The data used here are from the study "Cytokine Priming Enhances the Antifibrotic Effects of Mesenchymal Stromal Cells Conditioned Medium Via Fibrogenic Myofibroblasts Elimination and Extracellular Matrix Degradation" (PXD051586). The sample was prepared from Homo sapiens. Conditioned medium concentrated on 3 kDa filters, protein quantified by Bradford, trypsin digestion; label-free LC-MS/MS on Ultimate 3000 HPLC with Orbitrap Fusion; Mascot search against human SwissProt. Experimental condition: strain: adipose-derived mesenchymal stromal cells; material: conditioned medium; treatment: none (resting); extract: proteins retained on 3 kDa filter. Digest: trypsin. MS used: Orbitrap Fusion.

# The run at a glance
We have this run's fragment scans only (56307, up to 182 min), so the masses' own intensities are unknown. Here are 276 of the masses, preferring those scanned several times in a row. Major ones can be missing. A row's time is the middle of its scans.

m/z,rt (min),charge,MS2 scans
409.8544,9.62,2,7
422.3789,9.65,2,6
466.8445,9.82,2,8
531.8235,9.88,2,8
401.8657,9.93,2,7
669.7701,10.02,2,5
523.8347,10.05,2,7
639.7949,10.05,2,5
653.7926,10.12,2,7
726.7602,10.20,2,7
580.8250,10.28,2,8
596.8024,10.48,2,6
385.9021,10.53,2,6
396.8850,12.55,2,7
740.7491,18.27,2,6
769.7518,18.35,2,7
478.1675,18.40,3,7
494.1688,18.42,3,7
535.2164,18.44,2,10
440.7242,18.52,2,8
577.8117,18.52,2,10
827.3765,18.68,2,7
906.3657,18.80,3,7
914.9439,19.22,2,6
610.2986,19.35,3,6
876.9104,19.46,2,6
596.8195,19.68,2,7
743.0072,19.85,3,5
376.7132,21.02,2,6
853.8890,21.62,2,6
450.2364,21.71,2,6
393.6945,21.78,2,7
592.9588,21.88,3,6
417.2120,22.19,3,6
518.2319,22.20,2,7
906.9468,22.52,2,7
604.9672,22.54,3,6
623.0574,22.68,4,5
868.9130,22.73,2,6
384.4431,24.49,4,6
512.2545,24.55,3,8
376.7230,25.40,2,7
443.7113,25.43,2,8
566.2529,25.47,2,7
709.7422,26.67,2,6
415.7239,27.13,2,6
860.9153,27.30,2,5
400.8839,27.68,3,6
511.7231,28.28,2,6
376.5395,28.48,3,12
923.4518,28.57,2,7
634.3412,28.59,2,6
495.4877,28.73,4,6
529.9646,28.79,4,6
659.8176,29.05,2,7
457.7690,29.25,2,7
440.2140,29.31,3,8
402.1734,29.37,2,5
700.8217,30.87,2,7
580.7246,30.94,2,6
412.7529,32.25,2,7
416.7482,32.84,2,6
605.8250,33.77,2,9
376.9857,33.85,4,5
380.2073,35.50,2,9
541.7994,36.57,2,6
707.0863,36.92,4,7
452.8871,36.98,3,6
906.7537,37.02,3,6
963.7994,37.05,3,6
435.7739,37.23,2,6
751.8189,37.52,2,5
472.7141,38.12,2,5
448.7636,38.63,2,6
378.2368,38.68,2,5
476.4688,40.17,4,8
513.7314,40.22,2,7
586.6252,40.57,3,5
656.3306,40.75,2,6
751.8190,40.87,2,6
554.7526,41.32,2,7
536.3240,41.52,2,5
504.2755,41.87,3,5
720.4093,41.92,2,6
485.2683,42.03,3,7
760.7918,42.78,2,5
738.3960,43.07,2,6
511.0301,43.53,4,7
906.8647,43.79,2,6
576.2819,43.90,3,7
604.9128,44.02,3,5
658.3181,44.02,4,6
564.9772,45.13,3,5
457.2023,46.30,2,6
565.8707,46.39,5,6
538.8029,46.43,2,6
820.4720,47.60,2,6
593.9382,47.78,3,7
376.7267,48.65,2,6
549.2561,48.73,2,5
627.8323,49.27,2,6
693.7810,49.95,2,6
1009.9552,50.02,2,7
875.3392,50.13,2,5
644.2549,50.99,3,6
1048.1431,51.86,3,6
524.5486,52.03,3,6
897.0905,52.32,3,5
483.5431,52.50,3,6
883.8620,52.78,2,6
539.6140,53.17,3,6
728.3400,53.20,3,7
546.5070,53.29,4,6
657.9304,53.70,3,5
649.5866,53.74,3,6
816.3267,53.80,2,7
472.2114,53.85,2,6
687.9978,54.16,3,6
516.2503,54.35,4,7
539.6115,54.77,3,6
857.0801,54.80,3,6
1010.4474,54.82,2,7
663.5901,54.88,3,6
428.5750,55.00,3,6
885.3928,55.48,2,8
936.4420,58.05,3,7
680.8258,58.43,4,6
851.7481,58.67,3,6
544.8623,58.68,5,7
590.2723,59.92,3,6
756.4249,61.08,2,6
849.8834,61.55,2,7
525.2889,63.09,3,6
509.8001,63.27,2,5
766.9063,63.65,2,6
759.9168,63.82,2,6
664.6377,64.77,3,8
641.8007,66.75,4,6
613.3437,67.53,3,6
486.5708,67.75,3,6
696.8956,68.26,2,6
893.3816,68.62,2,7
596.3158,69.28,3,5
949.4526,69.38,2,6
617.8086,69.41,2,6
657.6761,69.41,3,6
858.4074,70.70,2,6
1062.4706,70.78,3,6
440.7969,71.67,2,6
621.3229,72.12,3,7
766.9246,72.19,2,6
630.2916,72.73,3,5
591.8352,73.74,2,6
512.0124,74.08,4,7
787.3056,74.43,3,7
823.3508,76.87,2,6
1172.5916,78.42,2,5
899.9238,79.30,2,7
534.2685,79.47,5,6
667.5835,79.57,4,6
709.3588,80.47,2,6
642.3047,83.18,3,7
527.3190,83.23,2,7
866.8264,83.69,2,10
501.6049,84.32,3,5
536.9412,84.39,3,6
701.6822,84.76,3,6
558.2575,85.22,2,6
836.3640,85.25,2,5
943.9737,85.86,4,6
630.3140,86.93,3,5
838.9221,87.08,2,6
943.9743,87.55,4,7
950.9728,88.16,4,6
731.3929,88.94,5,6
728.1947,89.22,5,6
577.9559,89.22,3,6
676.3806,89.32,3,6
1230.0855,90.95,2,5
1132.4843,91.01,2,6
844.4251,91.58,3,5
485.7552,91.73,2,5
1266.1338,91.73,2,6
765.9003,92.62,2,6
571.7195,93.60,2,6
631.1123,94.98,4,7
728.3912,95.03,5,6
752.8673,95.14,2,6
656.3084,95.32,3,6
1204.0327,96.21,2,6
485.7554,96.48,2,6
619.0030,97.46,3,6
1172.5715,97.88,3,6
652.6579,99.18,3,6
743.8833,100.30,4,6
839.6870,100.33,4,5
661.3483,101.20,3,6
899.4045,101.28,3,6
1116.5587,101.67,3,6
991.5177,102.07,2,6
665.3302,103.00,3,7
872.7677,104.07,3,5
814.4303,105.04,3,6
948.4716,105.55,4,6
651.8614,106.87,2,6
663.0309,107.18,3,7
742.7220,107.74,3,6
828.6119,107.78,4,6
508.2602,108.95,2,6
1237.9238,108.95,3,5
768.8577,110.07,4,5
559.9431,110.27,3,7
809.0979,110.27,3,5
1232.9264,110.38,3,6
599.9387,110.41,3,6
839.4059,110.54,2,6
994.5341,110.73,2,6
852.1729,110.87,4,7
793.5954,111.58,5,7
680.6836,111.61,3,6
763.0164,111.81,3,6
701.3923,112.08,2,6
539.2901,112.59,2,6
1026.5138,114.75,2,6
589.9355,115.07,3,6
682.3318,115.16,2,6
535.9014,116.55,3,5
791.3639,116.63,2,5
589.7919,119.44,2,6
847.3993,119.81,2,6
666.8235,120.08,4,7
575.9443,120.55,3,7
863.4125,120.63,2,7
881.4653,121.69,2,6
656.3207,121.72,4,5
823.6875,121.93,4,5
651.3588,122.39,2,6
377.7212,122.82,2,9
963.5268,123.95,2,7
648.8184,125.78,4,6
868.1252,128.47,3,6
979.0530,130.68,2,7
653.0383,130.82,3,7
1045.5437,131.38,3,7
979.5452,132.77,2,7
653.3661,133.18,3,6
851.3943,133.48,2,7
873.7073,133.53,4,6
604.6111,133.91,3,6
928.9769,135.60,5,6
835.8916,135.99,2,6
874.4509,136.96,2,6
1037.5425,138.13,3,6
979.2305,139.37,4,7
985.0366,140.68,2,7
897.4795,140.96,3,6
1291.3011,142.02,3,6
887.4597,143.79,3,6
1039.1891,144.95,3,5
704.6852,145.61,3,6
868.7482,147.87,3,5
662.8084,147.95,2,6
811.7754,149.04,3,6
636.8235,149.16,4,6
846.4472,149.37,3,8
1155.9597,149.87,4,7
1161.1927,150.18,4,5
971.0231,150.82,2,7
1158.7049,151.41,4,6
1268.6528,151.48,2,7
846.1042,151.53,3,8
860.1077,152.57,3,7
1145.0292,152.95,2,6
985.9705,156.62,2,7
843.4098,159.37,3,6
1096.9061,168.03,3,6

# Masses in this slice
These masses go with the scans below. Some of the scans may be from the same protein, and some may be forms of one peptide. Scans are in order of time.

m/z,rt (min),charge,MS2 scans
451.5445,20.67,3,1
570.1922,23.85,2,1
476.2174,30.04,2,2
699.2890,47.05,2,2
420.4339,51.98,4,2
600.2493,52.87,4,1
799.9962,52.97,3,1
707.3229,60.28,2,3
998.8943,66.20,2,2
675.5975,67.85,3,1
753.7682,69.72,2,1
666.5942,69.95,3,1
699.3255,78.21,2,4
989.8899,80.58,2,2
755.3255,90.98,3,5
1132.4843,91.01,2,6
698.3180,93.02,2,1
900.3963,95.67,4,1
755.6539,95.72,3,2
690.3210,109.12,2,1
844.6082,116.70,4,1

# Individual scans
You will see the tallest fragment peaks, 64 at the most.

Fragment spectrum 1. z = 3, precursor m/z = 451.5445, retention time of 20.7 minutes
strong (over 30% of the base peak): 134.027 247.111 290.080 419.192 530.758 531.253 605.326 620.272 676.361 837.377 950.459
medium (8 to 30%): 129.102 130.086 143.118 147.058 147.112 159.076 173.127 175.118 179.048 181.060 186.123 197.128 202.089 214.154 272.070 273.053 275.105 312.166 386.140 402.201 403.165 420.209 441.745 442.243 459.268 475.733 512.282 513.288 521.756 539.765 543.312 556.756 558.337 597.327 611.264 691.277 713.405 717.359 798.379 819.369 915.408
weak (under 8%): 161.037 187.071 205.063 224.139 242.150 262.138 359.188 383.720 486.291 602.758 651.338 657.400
Peak assignments:
247.111  a(2)
837.377  y(8)
531.253  y(10)-NH3²⁺
620.272  y(11)²⁺
530.758  y(10)-H2O²⁺
950.459  y(9)
290.080  int C(+58.01)Q
676.361  y(7)
605.326  y(6)
419.192  y(8)²⁺
129.102  y(1)-H2O
475.733  y(9)²⁺
275.105  b(2)
420.209  y(4)
147.112  y(1)
130.086  y(1)-NH3
159.076  int GT
214.154  int QL-CO
539.765  y(10)²⁺
611.264  y(11)-H2O²⁺
403.165  b(3)
386.140  b(3)-NH3
819.369  y(8)-H2O
186.123  int GK
915.408  b(8)-H2O
402.201  y(4)-H2O
262.138  y(2)
242.150  int QL
Leading candidate: LC(+58.01)QLC(+58.01)AGKGTDK (prob. 99%)

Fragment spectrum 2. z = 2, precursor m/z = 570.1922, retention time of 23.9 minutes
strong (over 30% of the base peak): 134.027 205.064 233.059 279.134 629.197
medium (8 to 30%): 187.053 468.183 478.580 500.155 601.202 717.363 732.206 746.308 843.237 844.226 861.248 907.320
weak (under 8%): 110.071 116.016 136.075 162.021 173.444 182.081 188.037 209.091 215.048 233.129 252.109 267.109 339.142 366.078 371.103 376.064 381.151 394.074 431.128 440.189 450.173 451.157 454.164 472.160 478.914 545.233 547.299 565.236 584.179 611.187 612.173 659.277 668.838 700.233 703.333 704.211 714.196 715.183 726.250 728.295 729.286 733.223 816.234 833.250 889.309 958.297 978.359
Peak assignments:
205.064  a(2)
279.134  y(2)
233.059  b(2)
134.027  a(1)
907.320  y(7)
468.183  int SNHE
861.248  b(7)
746.308  y(6)
500.155  int C(+58.01)SNH
843.237  b(7)-H2O
844.226  b(7)-NH3
732.206  b(6)
267.109  int HE
136.075  Imm-Y
381.151  int NHE
889.309  y(7)-H2O
215.048  b(2)-H2O
833.250  a(7)
182.081  y(1)
704.211  a(6)
394.074  b(3)
110.071  Imm-H
978.359  y(8)
454.164  y(7)²⁺
252.109  int NH
339.142  int SNH
728.295  y(6)-H2O
366.078  a(3)
545.233  y(4)
715.183  b(6)-NH3
714.196  b(6)-H2O
729.286  y(6)-NH3
659.277  y(5)
431.128  b(7)²⁺
376.064  b(3)-H2O
958.297  b(8)
Leading candidate: C(+58.01)AC(+58.01)SNHEPY (prob. 99%)

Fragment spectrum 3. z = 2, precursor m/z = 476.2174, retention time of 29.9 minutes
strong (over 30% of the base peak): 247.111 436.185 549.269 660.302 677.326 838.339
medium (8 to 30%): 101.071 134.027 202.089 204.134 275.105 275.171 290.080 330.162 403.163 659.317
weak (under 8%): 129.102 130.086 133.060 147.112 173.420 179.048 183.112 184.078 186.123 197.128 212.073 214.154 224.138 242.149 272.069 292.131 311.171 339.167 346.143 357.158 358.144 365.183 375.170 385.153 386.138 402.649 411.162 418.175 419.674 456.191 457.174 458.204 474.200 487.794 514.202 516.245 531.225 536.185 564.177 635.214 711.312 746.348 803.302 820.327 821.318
Compared with scan 1, the neutral mass is about 401.19 Da lighter. The peaks in common include scan 1's b(2), b(3) and y(1). Shifted by that mass, divided by the ion's charge: scan 1's y(6) to 204.134 (y(2) here), y(7) to 275.171 (y(3) here), y(8) to 436.185 (y(4) here), y(9) to 549.269 (y(5) here), y(10)²⁺ to 339.167 (y(6)²⁺ here).
Peak assignments:
247.111  a(2)
838.339  y(7)
677.326  y(6)
660.302  y(6)-NH3
549.269  y(5)
436.185  y(4)
275.105  b(2)
275.171  y(3)
204.134  y(2)
403.163  b(3)
101.071  Imm-Q
290.080  int C(+58.01)Q
129.102  y(1)-H2O
147.112  y(1)
386.138  b(3)-NH3
411.162  y(7)-NH3²⁺
419.674  y(7)²⁺
186.123  y(2)-H2O
385.153  b(3)-H2O
242.149  int QL
418.175  y(4)-H2O
564.177  int C(+58.01)QLC(+58.01)
821.318  y(7)-NH3
339.167  y(6)²⁺
474.200  int QLC(+58.01)A
214.154  int QL-CO
130.086  y(1)-NH3
375.170  a(3)
346.143  int LC(+58.01)A
516.245  b(4)
Leading candidate: LC(+58.01)QLC(+58.01)AGK (prob. 99%)

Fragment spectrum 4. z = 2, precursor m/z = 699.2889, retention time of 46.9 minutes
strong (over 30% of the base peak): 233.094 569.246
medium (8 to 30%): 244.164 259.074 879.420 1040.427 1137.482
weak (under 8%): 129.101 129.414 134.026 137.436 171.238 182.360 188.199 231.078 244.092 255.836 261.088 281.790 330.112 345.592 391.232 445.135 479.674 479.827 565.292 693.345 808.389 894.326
Peak assignments:
569.246  y(10)²⁺
233.094  a(2)
1137.482  y(10)
1040.427  y(9)
879.420  y(8)
244.164  y(2)
259.074  int PC(+58.01)
261.088  b(2)
231.078  int PC(+58.01)-CO
693.345  y(6)
808.389  y(7)
445.135  int PC(+58.01)AD
565.292  y(5)
244.092  int DQ
129.101  y(1)-H2O
391.232  y(3)
330.112  int PC(+58.01)A
134.026  a(1)
Leading candidate: C(+58.01)VPC(+58.01)ADQSSFPK (prob. 99%)

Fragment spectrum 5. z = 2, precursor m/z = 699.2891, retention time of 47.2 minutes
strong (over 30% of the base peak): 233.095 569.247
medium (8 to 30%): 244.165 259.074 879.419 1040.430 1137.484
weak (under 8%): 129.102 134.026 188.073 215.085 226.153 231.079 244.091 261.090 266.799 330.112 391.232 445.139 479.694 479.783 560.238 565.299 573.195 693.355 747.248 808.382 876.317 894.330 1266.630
Same precursor as scan 4 and at about the same time. The peaks in common include scan 4's y(3), y(5), y(6), y(7), y(8), y(9), y(10) and y(10)²⁺.
Peak assignments:
569.247  y(10)²⁺
233.095  a(2)
1137.484  y(10)
1040.430  y(9)
879.419  y(8)
244.165  y(2)
259.074  int PC(+58.01)
693.355  y(6)
231.079  int PC(+58.01)-CO
445.139  int PC(+58.01)AD
261.090  b(2)
808.382  y(7)
565.299  y(5)
330.112  int PC(+58.01)A
391.232  y(3)
573.195  int PC(+58.01)ADQ
560.238  y(10)-H2O²⁺
226.153  y(2)-H2O
244.091  int DQ
129.102  y(1)-H2O
134.026  a(1)
Leading candidate: C(+58.01)VPC(+58.01)ADQSSFPK (prob. 99%)

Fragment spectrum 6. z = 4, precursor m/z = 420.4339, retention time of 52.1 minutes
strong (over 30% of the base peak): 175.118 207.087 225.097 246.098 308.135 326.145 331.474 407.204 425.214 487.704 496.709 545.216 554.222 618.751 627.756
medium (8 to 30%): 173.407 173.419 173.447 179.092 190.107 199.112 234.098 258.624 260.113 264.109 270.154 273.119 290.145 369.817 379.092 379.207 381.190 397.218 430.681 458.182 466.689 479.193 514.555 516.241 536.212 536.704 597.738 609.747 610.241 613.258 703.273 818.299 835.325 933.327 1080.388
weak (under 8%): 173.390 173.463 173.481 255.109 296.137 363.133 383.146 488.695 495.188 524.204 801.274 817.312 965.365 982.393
Peak assignments: none made
Leading candidate: no peptide assigned

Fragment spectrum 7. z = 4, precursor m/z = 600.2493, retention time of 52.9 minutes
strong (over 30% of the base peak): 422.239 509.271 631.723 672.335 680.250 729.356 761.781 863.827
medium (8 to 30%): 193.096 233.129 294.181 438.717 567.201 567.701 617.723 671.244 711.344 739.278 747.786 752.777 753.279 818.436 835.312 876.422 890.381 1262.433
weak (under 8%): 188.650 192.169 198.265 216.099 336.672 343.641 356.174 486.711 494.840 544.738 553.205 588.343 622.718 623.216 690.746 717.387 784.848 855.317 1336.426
Peak assignments:
729.356  y(7)
509.271  y(5)
761.781  b(13)²⁺
680.250  b(12)²⁺
631.723  b(11)²⁺
672.335  y(6)
863.827  b(15)²⁺
422.239  y(4)
876.422  y(8)
294.181  y(2)
753.279  b(13)-H2O²⁺ M+1
1262.433  b(11)
835.312  b(14)²⁺
752.777  b(13)-H2O²⁺
438.717  y(8)²⁺
567.701  b(10)²⁺ M+1
567.201  b(10)²⁺
671.244  b(12)-H2O²⁺
711.344  y(7)-H2O
623.216  b(11)-NH3²⁺
622.718  b(11)-H2O²⁺
356.174  y(7)-H2O²⁺
855.317  b(15)-NH3²⁺
336.672  y(6)²⁺
216.099  int SGA
Leading candidate: GTDKC(+58.01)AC(+58.01)SNHEPYFGYSGAFK (prob. 90%)

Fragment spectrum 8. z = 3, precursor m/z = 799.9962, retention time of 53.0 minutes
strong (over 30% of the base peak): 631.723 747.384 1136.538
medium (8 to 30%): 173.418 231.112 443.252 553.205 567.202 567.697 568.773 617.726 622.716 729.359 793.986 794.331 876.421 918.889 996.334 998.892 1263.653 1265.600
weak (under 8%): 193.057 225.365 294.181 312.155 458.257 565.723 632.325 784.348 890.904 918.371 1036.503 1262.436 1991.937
Same neutral mass as scan 7, at another charge and at about the same time. Shared peaks include scan 7's b(10)²⁺, b(11), b(11)²⁺, y(2), y(7) and y(8).
Peak assignments:
1136.538  y(10)
631.723  b(11)²⁺
567.202  b(10)²⁺
998.892  y(17)²⁺
996.334  b(9)
622.716  b(11)-H2O²⁺
729.359  y(7)
793.986  precursor-H2O³⁺
876.421  y(8)
568.773  y(10)²⁺
1262.436  b(11)
294.181  y(2)
Leading candidate: GTDKC(+58.01)AC(+58.01)SNHEPYFGYSGAFK (prob. 90%)

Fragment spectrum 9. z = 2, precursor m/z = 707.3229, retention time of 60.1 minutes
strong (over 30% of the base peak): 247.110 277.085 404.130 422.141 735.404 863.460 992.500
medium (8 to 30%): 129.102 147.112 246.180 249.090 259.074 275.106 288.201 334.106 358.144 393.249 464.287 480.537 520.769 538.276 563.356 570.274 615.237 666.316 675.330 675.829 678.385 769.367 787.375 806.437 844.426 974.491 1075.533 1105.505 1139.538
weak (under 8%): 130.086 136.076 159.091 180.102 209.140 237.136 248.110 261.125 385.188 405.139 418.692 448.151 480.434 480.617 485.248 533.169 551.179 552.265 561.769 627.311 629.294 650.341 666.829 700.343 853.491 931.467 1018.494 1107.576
Peak assignments:
863.460  y(9)
992.500  y(10)
247.110  a(2)
735.404  y(7)
422.141  b(3)
277.085  int M(+15.99)E
404.130  b(3)-H2O
806.437  y(8)
563.356  y(5)
570.274  y(11)²⁺
393.249  y(3)
275.106  b(2)
1139.538  y(11)
147.112  y(1)
464.287  y(4)
246.180  y(2)
974.491  y(10)-H2O
538.276  y(11)-CH4SO²⁺
334.106  int M(+15.99)EG
1075.533  y(11)-CH4SO
358.144  b(3)-CH4SO
678.385  y(6)
259.074  int M(+15.99)E-H2O
129.102  y(1)-H2O
249.090  int M(+15.99)E-CO
130.086  y(1)-NH3
261.125  int LM(+15.99)
551.179  b(4)
533.169  b(4)-H2O
Leading candidate: C(+58.01)LM(+15.99)EGAGDVAFVK (prob. 99%)

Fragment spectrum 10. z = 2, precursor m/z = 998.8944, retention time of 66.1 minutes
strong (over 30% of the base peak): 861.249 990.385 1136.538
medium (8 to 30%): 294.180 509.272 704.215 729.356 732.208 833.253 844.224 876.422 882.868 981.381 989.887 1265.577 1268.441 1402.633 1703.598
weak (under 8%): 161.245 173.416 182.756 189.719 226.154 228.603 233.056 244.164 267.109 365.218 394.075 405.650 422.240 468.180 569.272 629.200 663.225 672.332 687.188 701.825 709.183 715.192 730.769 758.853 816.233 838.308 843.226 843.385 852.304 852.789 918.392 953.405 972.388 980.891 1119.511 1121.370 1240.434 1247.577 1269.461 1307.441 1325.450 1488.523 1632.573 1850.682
Relative to scan 8, this peptide measures about 401.19 Da lighter. The peaks in common include that scan's y(2), y(7), y(8) and y(10). Shifted by that mass: that scan's b(11) to 861.249 (b(7) here).
Peak assignments:
1136.538  y(10)
861.249  b(7)
990.385  precursor-NH3²⁺
1265.577  y(11)
732.208  b(6)
989.887  precursor-H2O²⁺
509.272  y(5)
729.356  y(7)
704.215  a(6)
294.180  y(2)
1402.633  y(12)
833.253  a(7)
876.422  y(8)
844.224  b(7)-NH3
1268.441  b(10)
882.868  y(15)²⁺
1703.598  b(15)
422.240  y(4)
1121.370  b(9)
1488.523  b(12)
701.825  y(12)²⁺
1247.577  y(11)-H2O
1325.450  b(11)
365.218  y(3)
918.392  y(16)²⁺
672.332  y(6)
1850.682  b(16)
663.225  b(11)²⁺
233.056  b(2)
843.226  b(7)-H2O
1632.573  b(14)
267.109  int HE
394.075  b(3)
1240.434  a(10)
758.853  y(13)²⁺
852.304  b(15)²⁺
468.180  int SNHE
1119.511  y(10)-NH3
1307.441  b(11)-H2O
715.192  b(6)-NH3
Leading candidate: C(+58.01)AC(+58.01)SNHEPYFGYSGAFK (prob. 99%)

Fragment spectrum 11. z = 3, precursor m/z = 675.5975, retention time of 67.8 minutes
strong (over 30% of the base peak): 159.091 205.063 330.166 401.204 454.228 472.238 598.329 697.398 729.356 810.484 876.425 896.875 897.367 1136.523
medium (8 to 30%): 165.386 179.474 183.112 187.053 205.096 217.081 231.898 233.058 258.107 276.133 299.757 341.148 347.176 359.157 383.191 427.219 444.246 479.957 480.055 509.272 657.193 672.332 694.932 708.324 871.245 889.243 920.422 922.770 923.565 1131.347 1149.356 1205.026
Peak assignments:
729.356  y(7)
1136.523  y(10)
205.063  a(2)
876.425  y(8)
896.875  y(15)²⁺
233.058  b(2)
183.112  y(3)²⁺
672.332  y(6)
1149.356  b(9)
889.243  b(7)
509.272  y(5)
276.133  int GAF
871.245  b(7)-H2O
1131.347  b(9)-H2O
Leading candidate: C(+58.01)AC(+58.01)S(+27.99)NHEPYFGYSGAFK (prob. 35%) or something unlisted (prob. 65%)

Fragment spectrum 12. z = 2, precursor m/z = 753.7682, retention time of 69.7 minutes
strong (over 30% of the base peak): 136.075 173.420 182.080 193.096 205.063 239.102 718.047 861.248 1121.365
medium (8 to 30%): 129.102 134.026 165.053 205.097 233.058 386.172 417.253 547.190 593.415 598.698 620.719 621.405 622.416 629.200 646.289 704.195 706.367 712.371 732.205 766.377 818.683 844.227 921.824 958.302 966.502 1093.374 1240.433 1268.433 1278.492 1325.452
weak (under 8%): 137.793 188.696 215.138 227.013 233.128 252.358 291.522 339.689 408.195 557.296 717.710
Relative to scan 2, the neutral mass is about 367.15 Da heavier. Shared peaks include scan 2's b(2), b(6), b(7), b(8) and y(1). Shifted by that mass: scan 2's y(2) to 646.289 (y(5) here).
Peak assignments:
861.248  b(7)
239.102  y(2)
1121.365  b(9)
182.080  y(1)
205.063  a(2)
136.075  Imm-Y
1093.374  a(9)
1268.433  b(10)
386.172  y(3)
958.302  b(8)
732.205  b(6)
233.058  b(2)
205.097  int FG
134.026  a(1)
646.289  y(5)
844.227  b(7)-NH3
1325.452  b(11)
1240.433  a(10)
Leading candidate: C(+58.01)AC(+58.01)SNHEPYFGY (prob. 99%)

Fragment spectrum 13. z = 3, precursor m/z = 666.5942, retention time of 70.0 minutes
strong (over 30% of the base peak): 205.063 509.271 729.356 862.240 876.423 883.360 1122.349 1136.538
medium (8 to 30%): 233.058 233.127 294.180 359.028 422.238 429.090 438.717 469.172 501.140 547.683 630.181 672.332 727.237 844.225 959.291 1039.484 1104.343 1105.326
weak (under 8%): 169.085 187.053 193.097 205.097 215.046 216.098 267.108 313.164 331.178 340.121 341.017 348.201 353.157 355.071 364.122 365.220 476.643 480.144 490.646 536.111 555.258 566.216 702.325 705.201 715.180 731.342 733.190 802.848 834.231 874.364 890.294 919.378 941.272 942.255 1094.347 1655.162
Relative to scan 10, this peptide measures about 0.99 Da heavier. The peaks in common include scan 10's y(2), y(3), y(4), y(5), y(6), y(7), y(8) and y(10). Shifted by that mass, divided by the ion's charge: that scan's b(6) to 733.190, b(7) to 862.240, b(9) to 1122.349, y(15)²⁺ to 883.360.
Peak assignments:
729.356  y(7)
876.423  y(8)
205.063  a(2)
1136.538  y(10)
509.271  y(5)
883.360  y(15)²⁺
1122.349  b(9)
862.240  b(7)
672.332  y(6)
233.058  b(2)
844.225  b(7)-H2O
422.238  y(4)
1104.343  b(9)-H2O
294.180  y(2)
959.291  b(8)
1105.326  b(9)-NH3
501.140  int C(+58.01)SN(+0.98)H
1039.484  y(9)
438.717  y(8)²⁺
1094.347  a(9)
733.190  b(6)
205.097  int FG
480.144  b(8)²⁺
267.108  int HE
942.255  b(8)-NH3
365.220  y(3)
715.180  b(6)-H2O
941.272  b(8)-H2O
802.848  y(14)²⁺
216.098  int SGA
215.046  b(2)-H2O
Leading candidate: C(+58.01)AC(+58.01)SN(+0.98)HEPYFGYSGAFK (prob. 95%)

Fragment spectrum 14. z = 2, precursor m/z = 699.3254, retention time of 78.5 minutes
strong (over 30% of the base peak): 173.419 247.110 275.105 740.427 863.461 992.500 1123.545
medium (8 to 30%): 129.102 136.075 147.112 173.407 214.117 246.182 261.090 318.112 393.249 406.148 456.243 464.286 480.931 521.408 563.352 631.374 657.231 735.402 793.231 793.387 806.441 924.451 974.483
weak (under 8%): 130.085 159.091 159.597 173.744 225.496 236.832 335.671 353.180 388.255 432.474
Relative to scan 9, this peptide measures about 16.00 Da lighter. Recurring here: that scan's y(2), y(3), y(4), y(5), y(7), y(8), y(9) and y(10). Shifted by that mass: scan 9's b(3) to 406.148, y(11) to 1123.545.
Peak assignments:
863.461  y(9)
247.110  a(2)
275.105  b(2)
992.500  y(10)
1123.545  y(11)
735.402  y(7)
806.441  y(8)
261.090  int ME
147.112  y(1)
563.352  y(5)
393.249  y(3)
464.286  y(4)
974.483  y(10)-H2O
246.182  y(2)
406.148  b(3)
318.112  int MEG
129.102  y(1)-H2O
130.085  y(1)-NH3
Leading candidate: C(+58.01)LMEGAGDVAFVK (prob. 99%)

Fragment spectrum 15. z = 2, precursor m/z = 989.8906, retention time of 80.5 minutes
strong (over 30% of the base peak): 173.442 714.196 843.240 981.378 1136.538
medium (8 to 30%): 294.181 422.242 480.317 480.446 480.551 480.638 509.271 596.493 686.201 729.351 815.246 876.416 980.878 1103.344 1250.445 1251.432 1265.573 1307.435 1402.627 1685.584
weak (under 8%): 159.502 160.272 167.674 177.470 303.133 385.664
Against scan 10, this peptide measures about 18.01 Da lighter. The peaks in common include scan 10's y(2), y(4), y(5), y(7), y(8), y(10), y(11) and y(12). Moved by the same mass: scan 10's b(6) to 714.196, b(7) to 843.240, b(9) to 1103.344, b(10) to 1250.445, b(11) to 1307.435.
Peak assignments:
1136.538  y(10)
843.240  b(7)
714.196  b(6)
981.378  precursor-NH3²⁺
686.201  a(6)
509.271  y(5)
1265.573  y(11)
294.181  y(2)
815.246  a(7)
729.351  y(7)
1250.445  b(10)
876.416  y(8)
1685.584  b(15)
1307.435  b(11)
980.878  precursor-H2O²⁺
1103.344  b(9)
422.242  y(4)
1402.627  y(12)
Leading candidate: C(+58.01)AC(+58.01)S(-18.01)NHEPYFGYSGAFK (prob. 85%) or something unlisted (prob. 15%)

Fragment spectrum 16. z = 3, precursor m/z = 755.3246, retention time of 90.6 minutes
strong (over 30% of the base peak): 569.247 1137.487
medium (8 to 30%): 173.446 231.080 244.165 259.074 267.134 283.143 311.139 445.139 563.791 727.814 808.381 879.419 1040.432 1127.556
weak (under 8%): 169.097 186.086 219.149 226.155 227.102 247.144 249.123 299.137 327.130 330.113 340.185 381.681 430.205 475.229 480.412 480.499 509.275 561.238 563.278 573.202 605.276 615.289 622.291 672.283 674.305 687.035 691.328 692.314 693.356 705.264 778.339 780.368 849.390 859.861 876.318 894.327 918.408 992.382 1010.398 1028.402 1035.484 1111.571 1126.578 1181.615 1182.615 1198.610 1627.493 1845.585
Relative to scan 5, this peptide measures about 866.39 Da heavier. Recurring here: that scan's y(2), y(6), y(7), y(8), y(9), y(10) and y(10)²⁺.
Peak assignments:
1137.487  y(10)
569.247  y(10)²⁺
1040.432  y(9)
879.419  y(8)
244.165  y(2)
808.381  y(7)
259.074  int PC(+58.01)
445.139  int PC(+58.01)AD
231.080  int PC(+58.01)-CO
780.368  b(8)
693.356  y(6)
1010.398  b(10)-H2O
1028.402  b(10)
475.229  b(5)
622.291  b(6)
849.390  b(9)-H2O
330.113  int PC(+58.01)A
605.276  b(6)-NH3
186.086  int AN
226.155  y(2)-H2O
Leading candidate: AAANFFSASC(+58.01)VPC(+58.01)ADQSSFPK (prob. 99%)

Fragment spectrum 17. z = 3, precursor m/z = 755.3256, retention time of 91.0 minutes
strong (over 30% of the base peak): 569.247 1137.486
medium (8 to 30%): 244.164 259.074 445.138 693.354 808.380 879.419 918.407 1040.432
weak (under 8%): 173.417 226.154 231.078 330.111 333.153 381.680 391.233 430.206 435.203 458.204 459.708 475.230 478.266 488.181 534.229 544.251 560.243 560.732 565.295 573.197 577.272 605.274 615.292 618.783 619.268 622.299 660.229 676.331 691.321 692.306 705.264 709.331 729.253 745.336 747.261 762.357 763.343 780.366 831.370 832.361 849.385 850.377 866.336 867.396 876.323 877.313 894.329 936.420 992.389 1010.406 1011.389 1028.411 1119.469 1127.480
The same precursor as scan 16 and at about the same time. The peaks in common include that scan's b(10), y(2), y(6), y(7), y(8), y(9), y(10) and y(10)²⁺.
Peak assignments:
1137.486  y(10)
569.247  y(10)²⁺
1040.432  y(9)
879.419  y(8)
244.164  y(2)
808.380  y(7)
259.074  int PC(+58.01)
693.354  y(6)
445.138  int PC(+58.01)AD
231.078  int PC(+58.01)-CO
475.230  b(5)
565.295  y(5)
692.306  b(7)-NH3
780.366  b(8)
763.343  b(8)-NH3
1010.406  b(10)-H2O
1028.411  b(10)
330.111  int PC(+58.01)A
391.233  y(3)
849.385  b(9)-H2O
573.197  int PC(+58.01)ADQ
622.299  b(6)
1011.389  b(10)-NH3
691.321  b(7)-H2O
867.396  b(9)
458.204  b(5)-NH3
850.377  b(9)-NH3
605.274  b(6)-NH3
1127.480  b(11)
676.331  y(6)-NH3
1119.469  y(10)-H2O
478.266  y(4)
709.331  b(7)
762.357  b(8)-H2O
560.732  y(10)-NH3²⁺
660.229  int PC(+58.01)ADQS
560.243  y(10)-H2O²⁺
226.154  y(2)-H2O
618.783  y(11)²⁺
333.153  int ANF
Leading candidate: AAANFFSASC(+58.01)VPC(+58.01)ADQSSFPK (prob. 99%)

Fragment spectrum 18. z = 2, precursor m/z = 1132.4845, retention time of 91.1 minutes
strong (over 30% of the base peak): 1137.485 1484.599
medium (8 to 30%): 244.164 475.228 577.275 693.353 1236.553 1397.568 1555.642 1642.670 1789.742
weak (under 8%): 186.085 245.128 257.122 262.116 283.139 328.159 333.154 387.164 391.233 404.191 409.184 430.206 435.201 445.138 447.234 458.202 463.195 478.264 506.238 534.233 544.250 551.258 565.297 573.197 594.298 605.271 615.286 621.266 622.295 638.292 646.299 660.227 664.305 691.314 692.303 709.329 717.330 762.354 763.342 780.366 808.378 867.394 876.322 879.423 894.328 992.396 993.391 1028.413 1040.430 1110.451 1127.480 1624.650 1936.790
Same neutral mass as scan 17, in a different charge state and at about the same time. The peaks in common include that scan's y(3), y(4), y(5), y(6), y(7), y(8), y(9) and y(10).
Peak assignments:
1137.485  y(10)
1484.599  y(13)
1642.670  y(15)
1397.568  y(12)
1236.553  y(11)
1555.642  y(14)
1789.742  y(16)
475.228  b(5)
244.164  y(2)
693.353  y(6)
605.271  b(6)-NH3
328.159  b(4)
458.202  b(5)-NH3
622.295  b(6)
692.303  b(7)-NH3
780.366  b(8)
404.191  int AANF
447.234  a(5)
565.297  y(5)
808.378  y(7)
333.154  int ANF
1127.480  b(11)
879.423  y(8)
763.342  b(8)-NH3
709.329  b(7)
1936.790  y(17)
867.394  b(9)
445.138  int PC(+58.01)AD
762.354  b(8)-H2O
691.314  b(7)-H2O
1040.430  y(9)
409.184  int NFF
478.264  y(4)
186.085  int AN
573.197  int PC(+58.01)ADQ
257.122  int AAN
594.298  a(6)
262.116  int NF
1624.650  y(15)-H2O
1110.451  b(11)-NH3
1028.413  b(10)
391.233  y(3)
245.128  int FP
660.227  int PC(+58.01)ADQS
Leading candidate: AAANFFSASC(+58.01)VPC(+58.01)ADQSSFPK (prob. 99%)

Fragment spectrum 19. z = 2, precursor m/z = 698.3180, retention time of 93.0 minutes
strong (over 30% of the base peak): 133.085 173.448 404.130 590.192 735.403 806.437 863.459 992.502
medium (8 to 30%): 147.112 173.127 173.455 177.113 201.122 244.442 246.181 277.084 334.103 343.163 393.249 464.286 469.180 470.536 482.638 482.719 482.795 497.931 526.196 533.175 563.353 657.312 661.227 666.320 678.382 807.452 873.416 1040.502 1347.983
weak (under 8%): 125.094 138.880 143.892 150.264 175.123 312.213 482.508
Peak assignments: none made
Leading candidate: no peptide assigned

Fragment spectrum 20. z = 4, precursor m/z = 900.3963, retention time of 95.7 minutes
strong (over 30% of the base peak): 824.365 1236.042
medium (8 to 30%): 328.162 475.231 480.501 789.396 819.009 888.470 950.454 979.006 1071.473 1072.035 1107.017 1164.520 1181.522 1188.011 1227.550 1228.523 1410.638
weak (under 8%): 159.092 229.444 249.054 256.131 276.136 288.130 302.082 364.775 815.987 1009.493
Peak assignments:
1236.042  y(22)²⁺
824.365  y(22)³⁺
1107.017  y(20)²⁺
1227.550  y(22)-NH3²⁺
475.231  b(5)
789.396  y(14)²⁺
950.454  y(9)
328.162  b(4)
249.054  int SC(+58.01)
Leading candidate: AAANFFSASC(+58.01)VPC(+58.01)ADQSSFPKLC(+58.01)QLC(+58.01)AGKGTDK selected as M+1 (prob. 60%) or something unlisted (prob. 40%)

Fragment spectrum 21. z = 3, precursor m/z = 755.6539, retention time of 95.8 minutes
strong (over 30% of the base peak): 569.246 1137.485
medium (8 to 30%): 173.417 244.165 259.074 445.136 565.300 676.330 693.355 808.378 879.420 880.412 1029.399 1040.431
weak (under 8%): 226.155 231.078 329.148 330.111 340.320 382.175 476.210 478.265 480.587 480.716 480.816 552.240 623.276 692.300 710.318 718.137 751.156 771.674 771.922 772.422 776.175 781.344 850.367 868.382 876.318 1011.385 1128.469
Relative to scan 17, the neutral mass is about 0.98 Da heavier. Shared peaks include scan 17's y(4), y(5), y(6), y(7), y(8), y(9), y(10) and y(10)²⁺. Moved by the same mass: scan 17's b(5) to 476.210, b(6) to 623.276, b(7) to 710.318, b(8) to 781.344, b(9) to 868.382.
Peak assignments:
1137.485  y(10)
569.246  y(10)²⁺
1040.431  y(9)
244.165  y(2)
879.420  y(8)
808.378  y(7)
259.074  int PC(+58.01)
693.355  y(6)
445.136  int PC(+58.01)AD
565.300  y(5)
1029.399  b(10)
676.330  y(6)-NH3
1128.469  b(11)
1011.385  b(10)-H2O
476.210  b(5)
231.078  int PC(+58.01)-CO
850.367  b(9)-H2O
330.111  int PC(+58.01)A
623.276  b(6)
868.382  b(9)
692.300  b(7)-H2O
478.265  y(4)
781.344  b(8)
710.318  b(7)
329.148  b(4)
226.155  y(2)-H2O
382.175  int FFS
Leading candidate: AAAN(+0.98)FFSASC(+58.01)VPC(+58.01)ADQSSFPK (prob. 95%)

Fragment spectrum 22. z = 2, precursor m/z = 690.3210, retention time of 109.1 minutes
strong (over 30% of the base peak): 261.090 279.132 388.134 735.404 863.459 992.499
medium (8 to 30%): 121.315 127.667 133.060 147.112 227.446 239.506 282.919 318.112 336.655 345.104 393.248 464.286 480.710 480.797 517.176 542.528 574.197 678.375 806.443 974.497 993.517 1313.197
Peak assignments: none made
Leading candidate: not identified

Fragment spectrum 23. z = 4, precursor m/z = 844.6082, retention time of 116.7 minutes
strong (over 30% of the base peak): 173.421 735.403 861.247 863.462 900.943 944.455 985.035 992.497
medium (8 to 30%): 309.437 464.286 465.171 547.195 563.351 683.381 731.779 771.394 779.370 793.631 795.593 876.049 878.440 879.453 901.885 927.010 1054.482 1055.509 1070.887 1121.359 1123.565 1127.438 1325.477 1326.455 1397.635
Relative to scan 10, this peptide measures about 1378.63 Da heavier. Shared peaks include scan 10's b(7), b(9) and b(11).
Peak assignments:
944.455  y(18)²⁺
863.462  y(9)
735.403  y(7)
900.943  y(17)²⁺
992.497  y(10)
861.247  b(7)
1123.565  y(11)
1121.359  b(9)
1054.482  y(20)²⁺
1325.477  b(11)
563.351  y(5)
1397.635  y(13)
464.286  y(4)
Leading candidate: C(+58.01)AC(+58.01)SNHEPYFGYSGAFKC(+58.01)LMEGAGDVAFVK (prob. 90%)

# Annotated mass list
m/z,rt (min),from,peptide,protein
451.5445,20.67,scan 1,LC(+58.01)QLC(+58.01)AGKGTDK,"TF of Bos taurus, a contaminant"
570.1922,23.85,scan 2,C(+58.01)AC(+58.01)SNHEPY,"TF of Bos taurus, a contaminant"
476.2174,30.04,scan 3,LC(+58.01)QLC(+58.01)AGK,"TF of Bos taurus, a contaminant"
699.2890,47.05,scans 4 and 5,C(+58.01)VPC(+58.01)ADQSSFPK,"TF of Bos taurus, a contaminant"
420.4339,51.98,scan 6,not assigned,-
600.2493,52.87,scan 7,GTDKC(+58.01)AC(+58.01)SNHEPYFGYSGAFK,"TF of Bos taurus, a contaminant"
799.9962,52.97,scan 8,GTDKC(+58.01)AC(+58.01)SNHEPYFGYSGAFK,"TF of Bos taurus, a contaminant"
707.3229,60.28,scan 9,C(+58.01)LM(+15.99)EGAGDVAFVK,"TF of Bos taurus, a contaminant"
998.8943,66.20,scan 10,C(+58.01)AC(+58.01)SNHEPYFGYSGAFK,"TF of Bos taurus, a contaminant"
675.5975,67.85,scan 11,C(+58.01)AC(+58.01)S(+27.99)NHEPYFGYSGAFK (only a guess),"TF of Bos taurus, a contaminant, if the peptide is right"
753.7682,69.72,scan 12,C(+58.01)AC(+58.01)SNHEPYFGY,"TF of Bos taurus, a contaminant"
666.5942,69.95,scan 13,C(+58.01)AC(+58.01)SN(+0.98)HEPYFGYSGAFK,"TF of Bos taurus, a contaminant"
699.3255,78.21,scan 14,C(+58.01)LMEGAGDVAFVK,"TF of Bos taurus, a contaminant"
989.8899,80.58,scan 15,C(+58.01)AC(+58.01)S(-18.01)NHEPYFGYSGAFK,"TF of Bos taurus, a contaminant"
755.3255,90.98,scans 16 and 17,AAANFFSASC(+58.01)VPC(+58.01)ADQSSFPK,"TF of Bos taurus, a contaminant"
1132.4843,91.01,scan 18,AAANFFSASC(+58.01)VPC(+58.01)ADQSSFPK,"TF of Bos taurus, a contaminant"
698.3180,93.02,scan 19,not assigned,-
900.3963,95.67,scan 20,AAANFFSASC(+58.01)VPC(+58.01)ADQSSFPKLC(+58.01)QLC(+58.01)AGKGTDK selected as M+1 (uncertain),"TF of Bos taurus, a contaminant, if the peptide is right"
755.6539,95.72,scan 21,AAAN(+0.98)FFSASC(+58.01)VPC(+58.01)ADQSSFPK,"TF of Bos taurus, a contaminant"
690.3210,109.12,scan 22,not assigned,-
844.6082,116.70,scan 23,C(+58.01)AC(+58.01)SNHEPYFGYSGAFKC(+58.01)LMEGAGDVAFVK,"TF of Bos taurus, a contaminant"

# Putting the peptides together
- Scans 1, 2, 3, 4, 5, 7, 8, 9, 10, 12, 13, 14, 15, 16, 17, 18, 21 and 23: 10 peptides of Serotransferrin (TF, Q29443, Bos taurus), a common contaminant. These scans cover residues 167-229 of its 704 residues. Scans 11 and 20 may belong here too.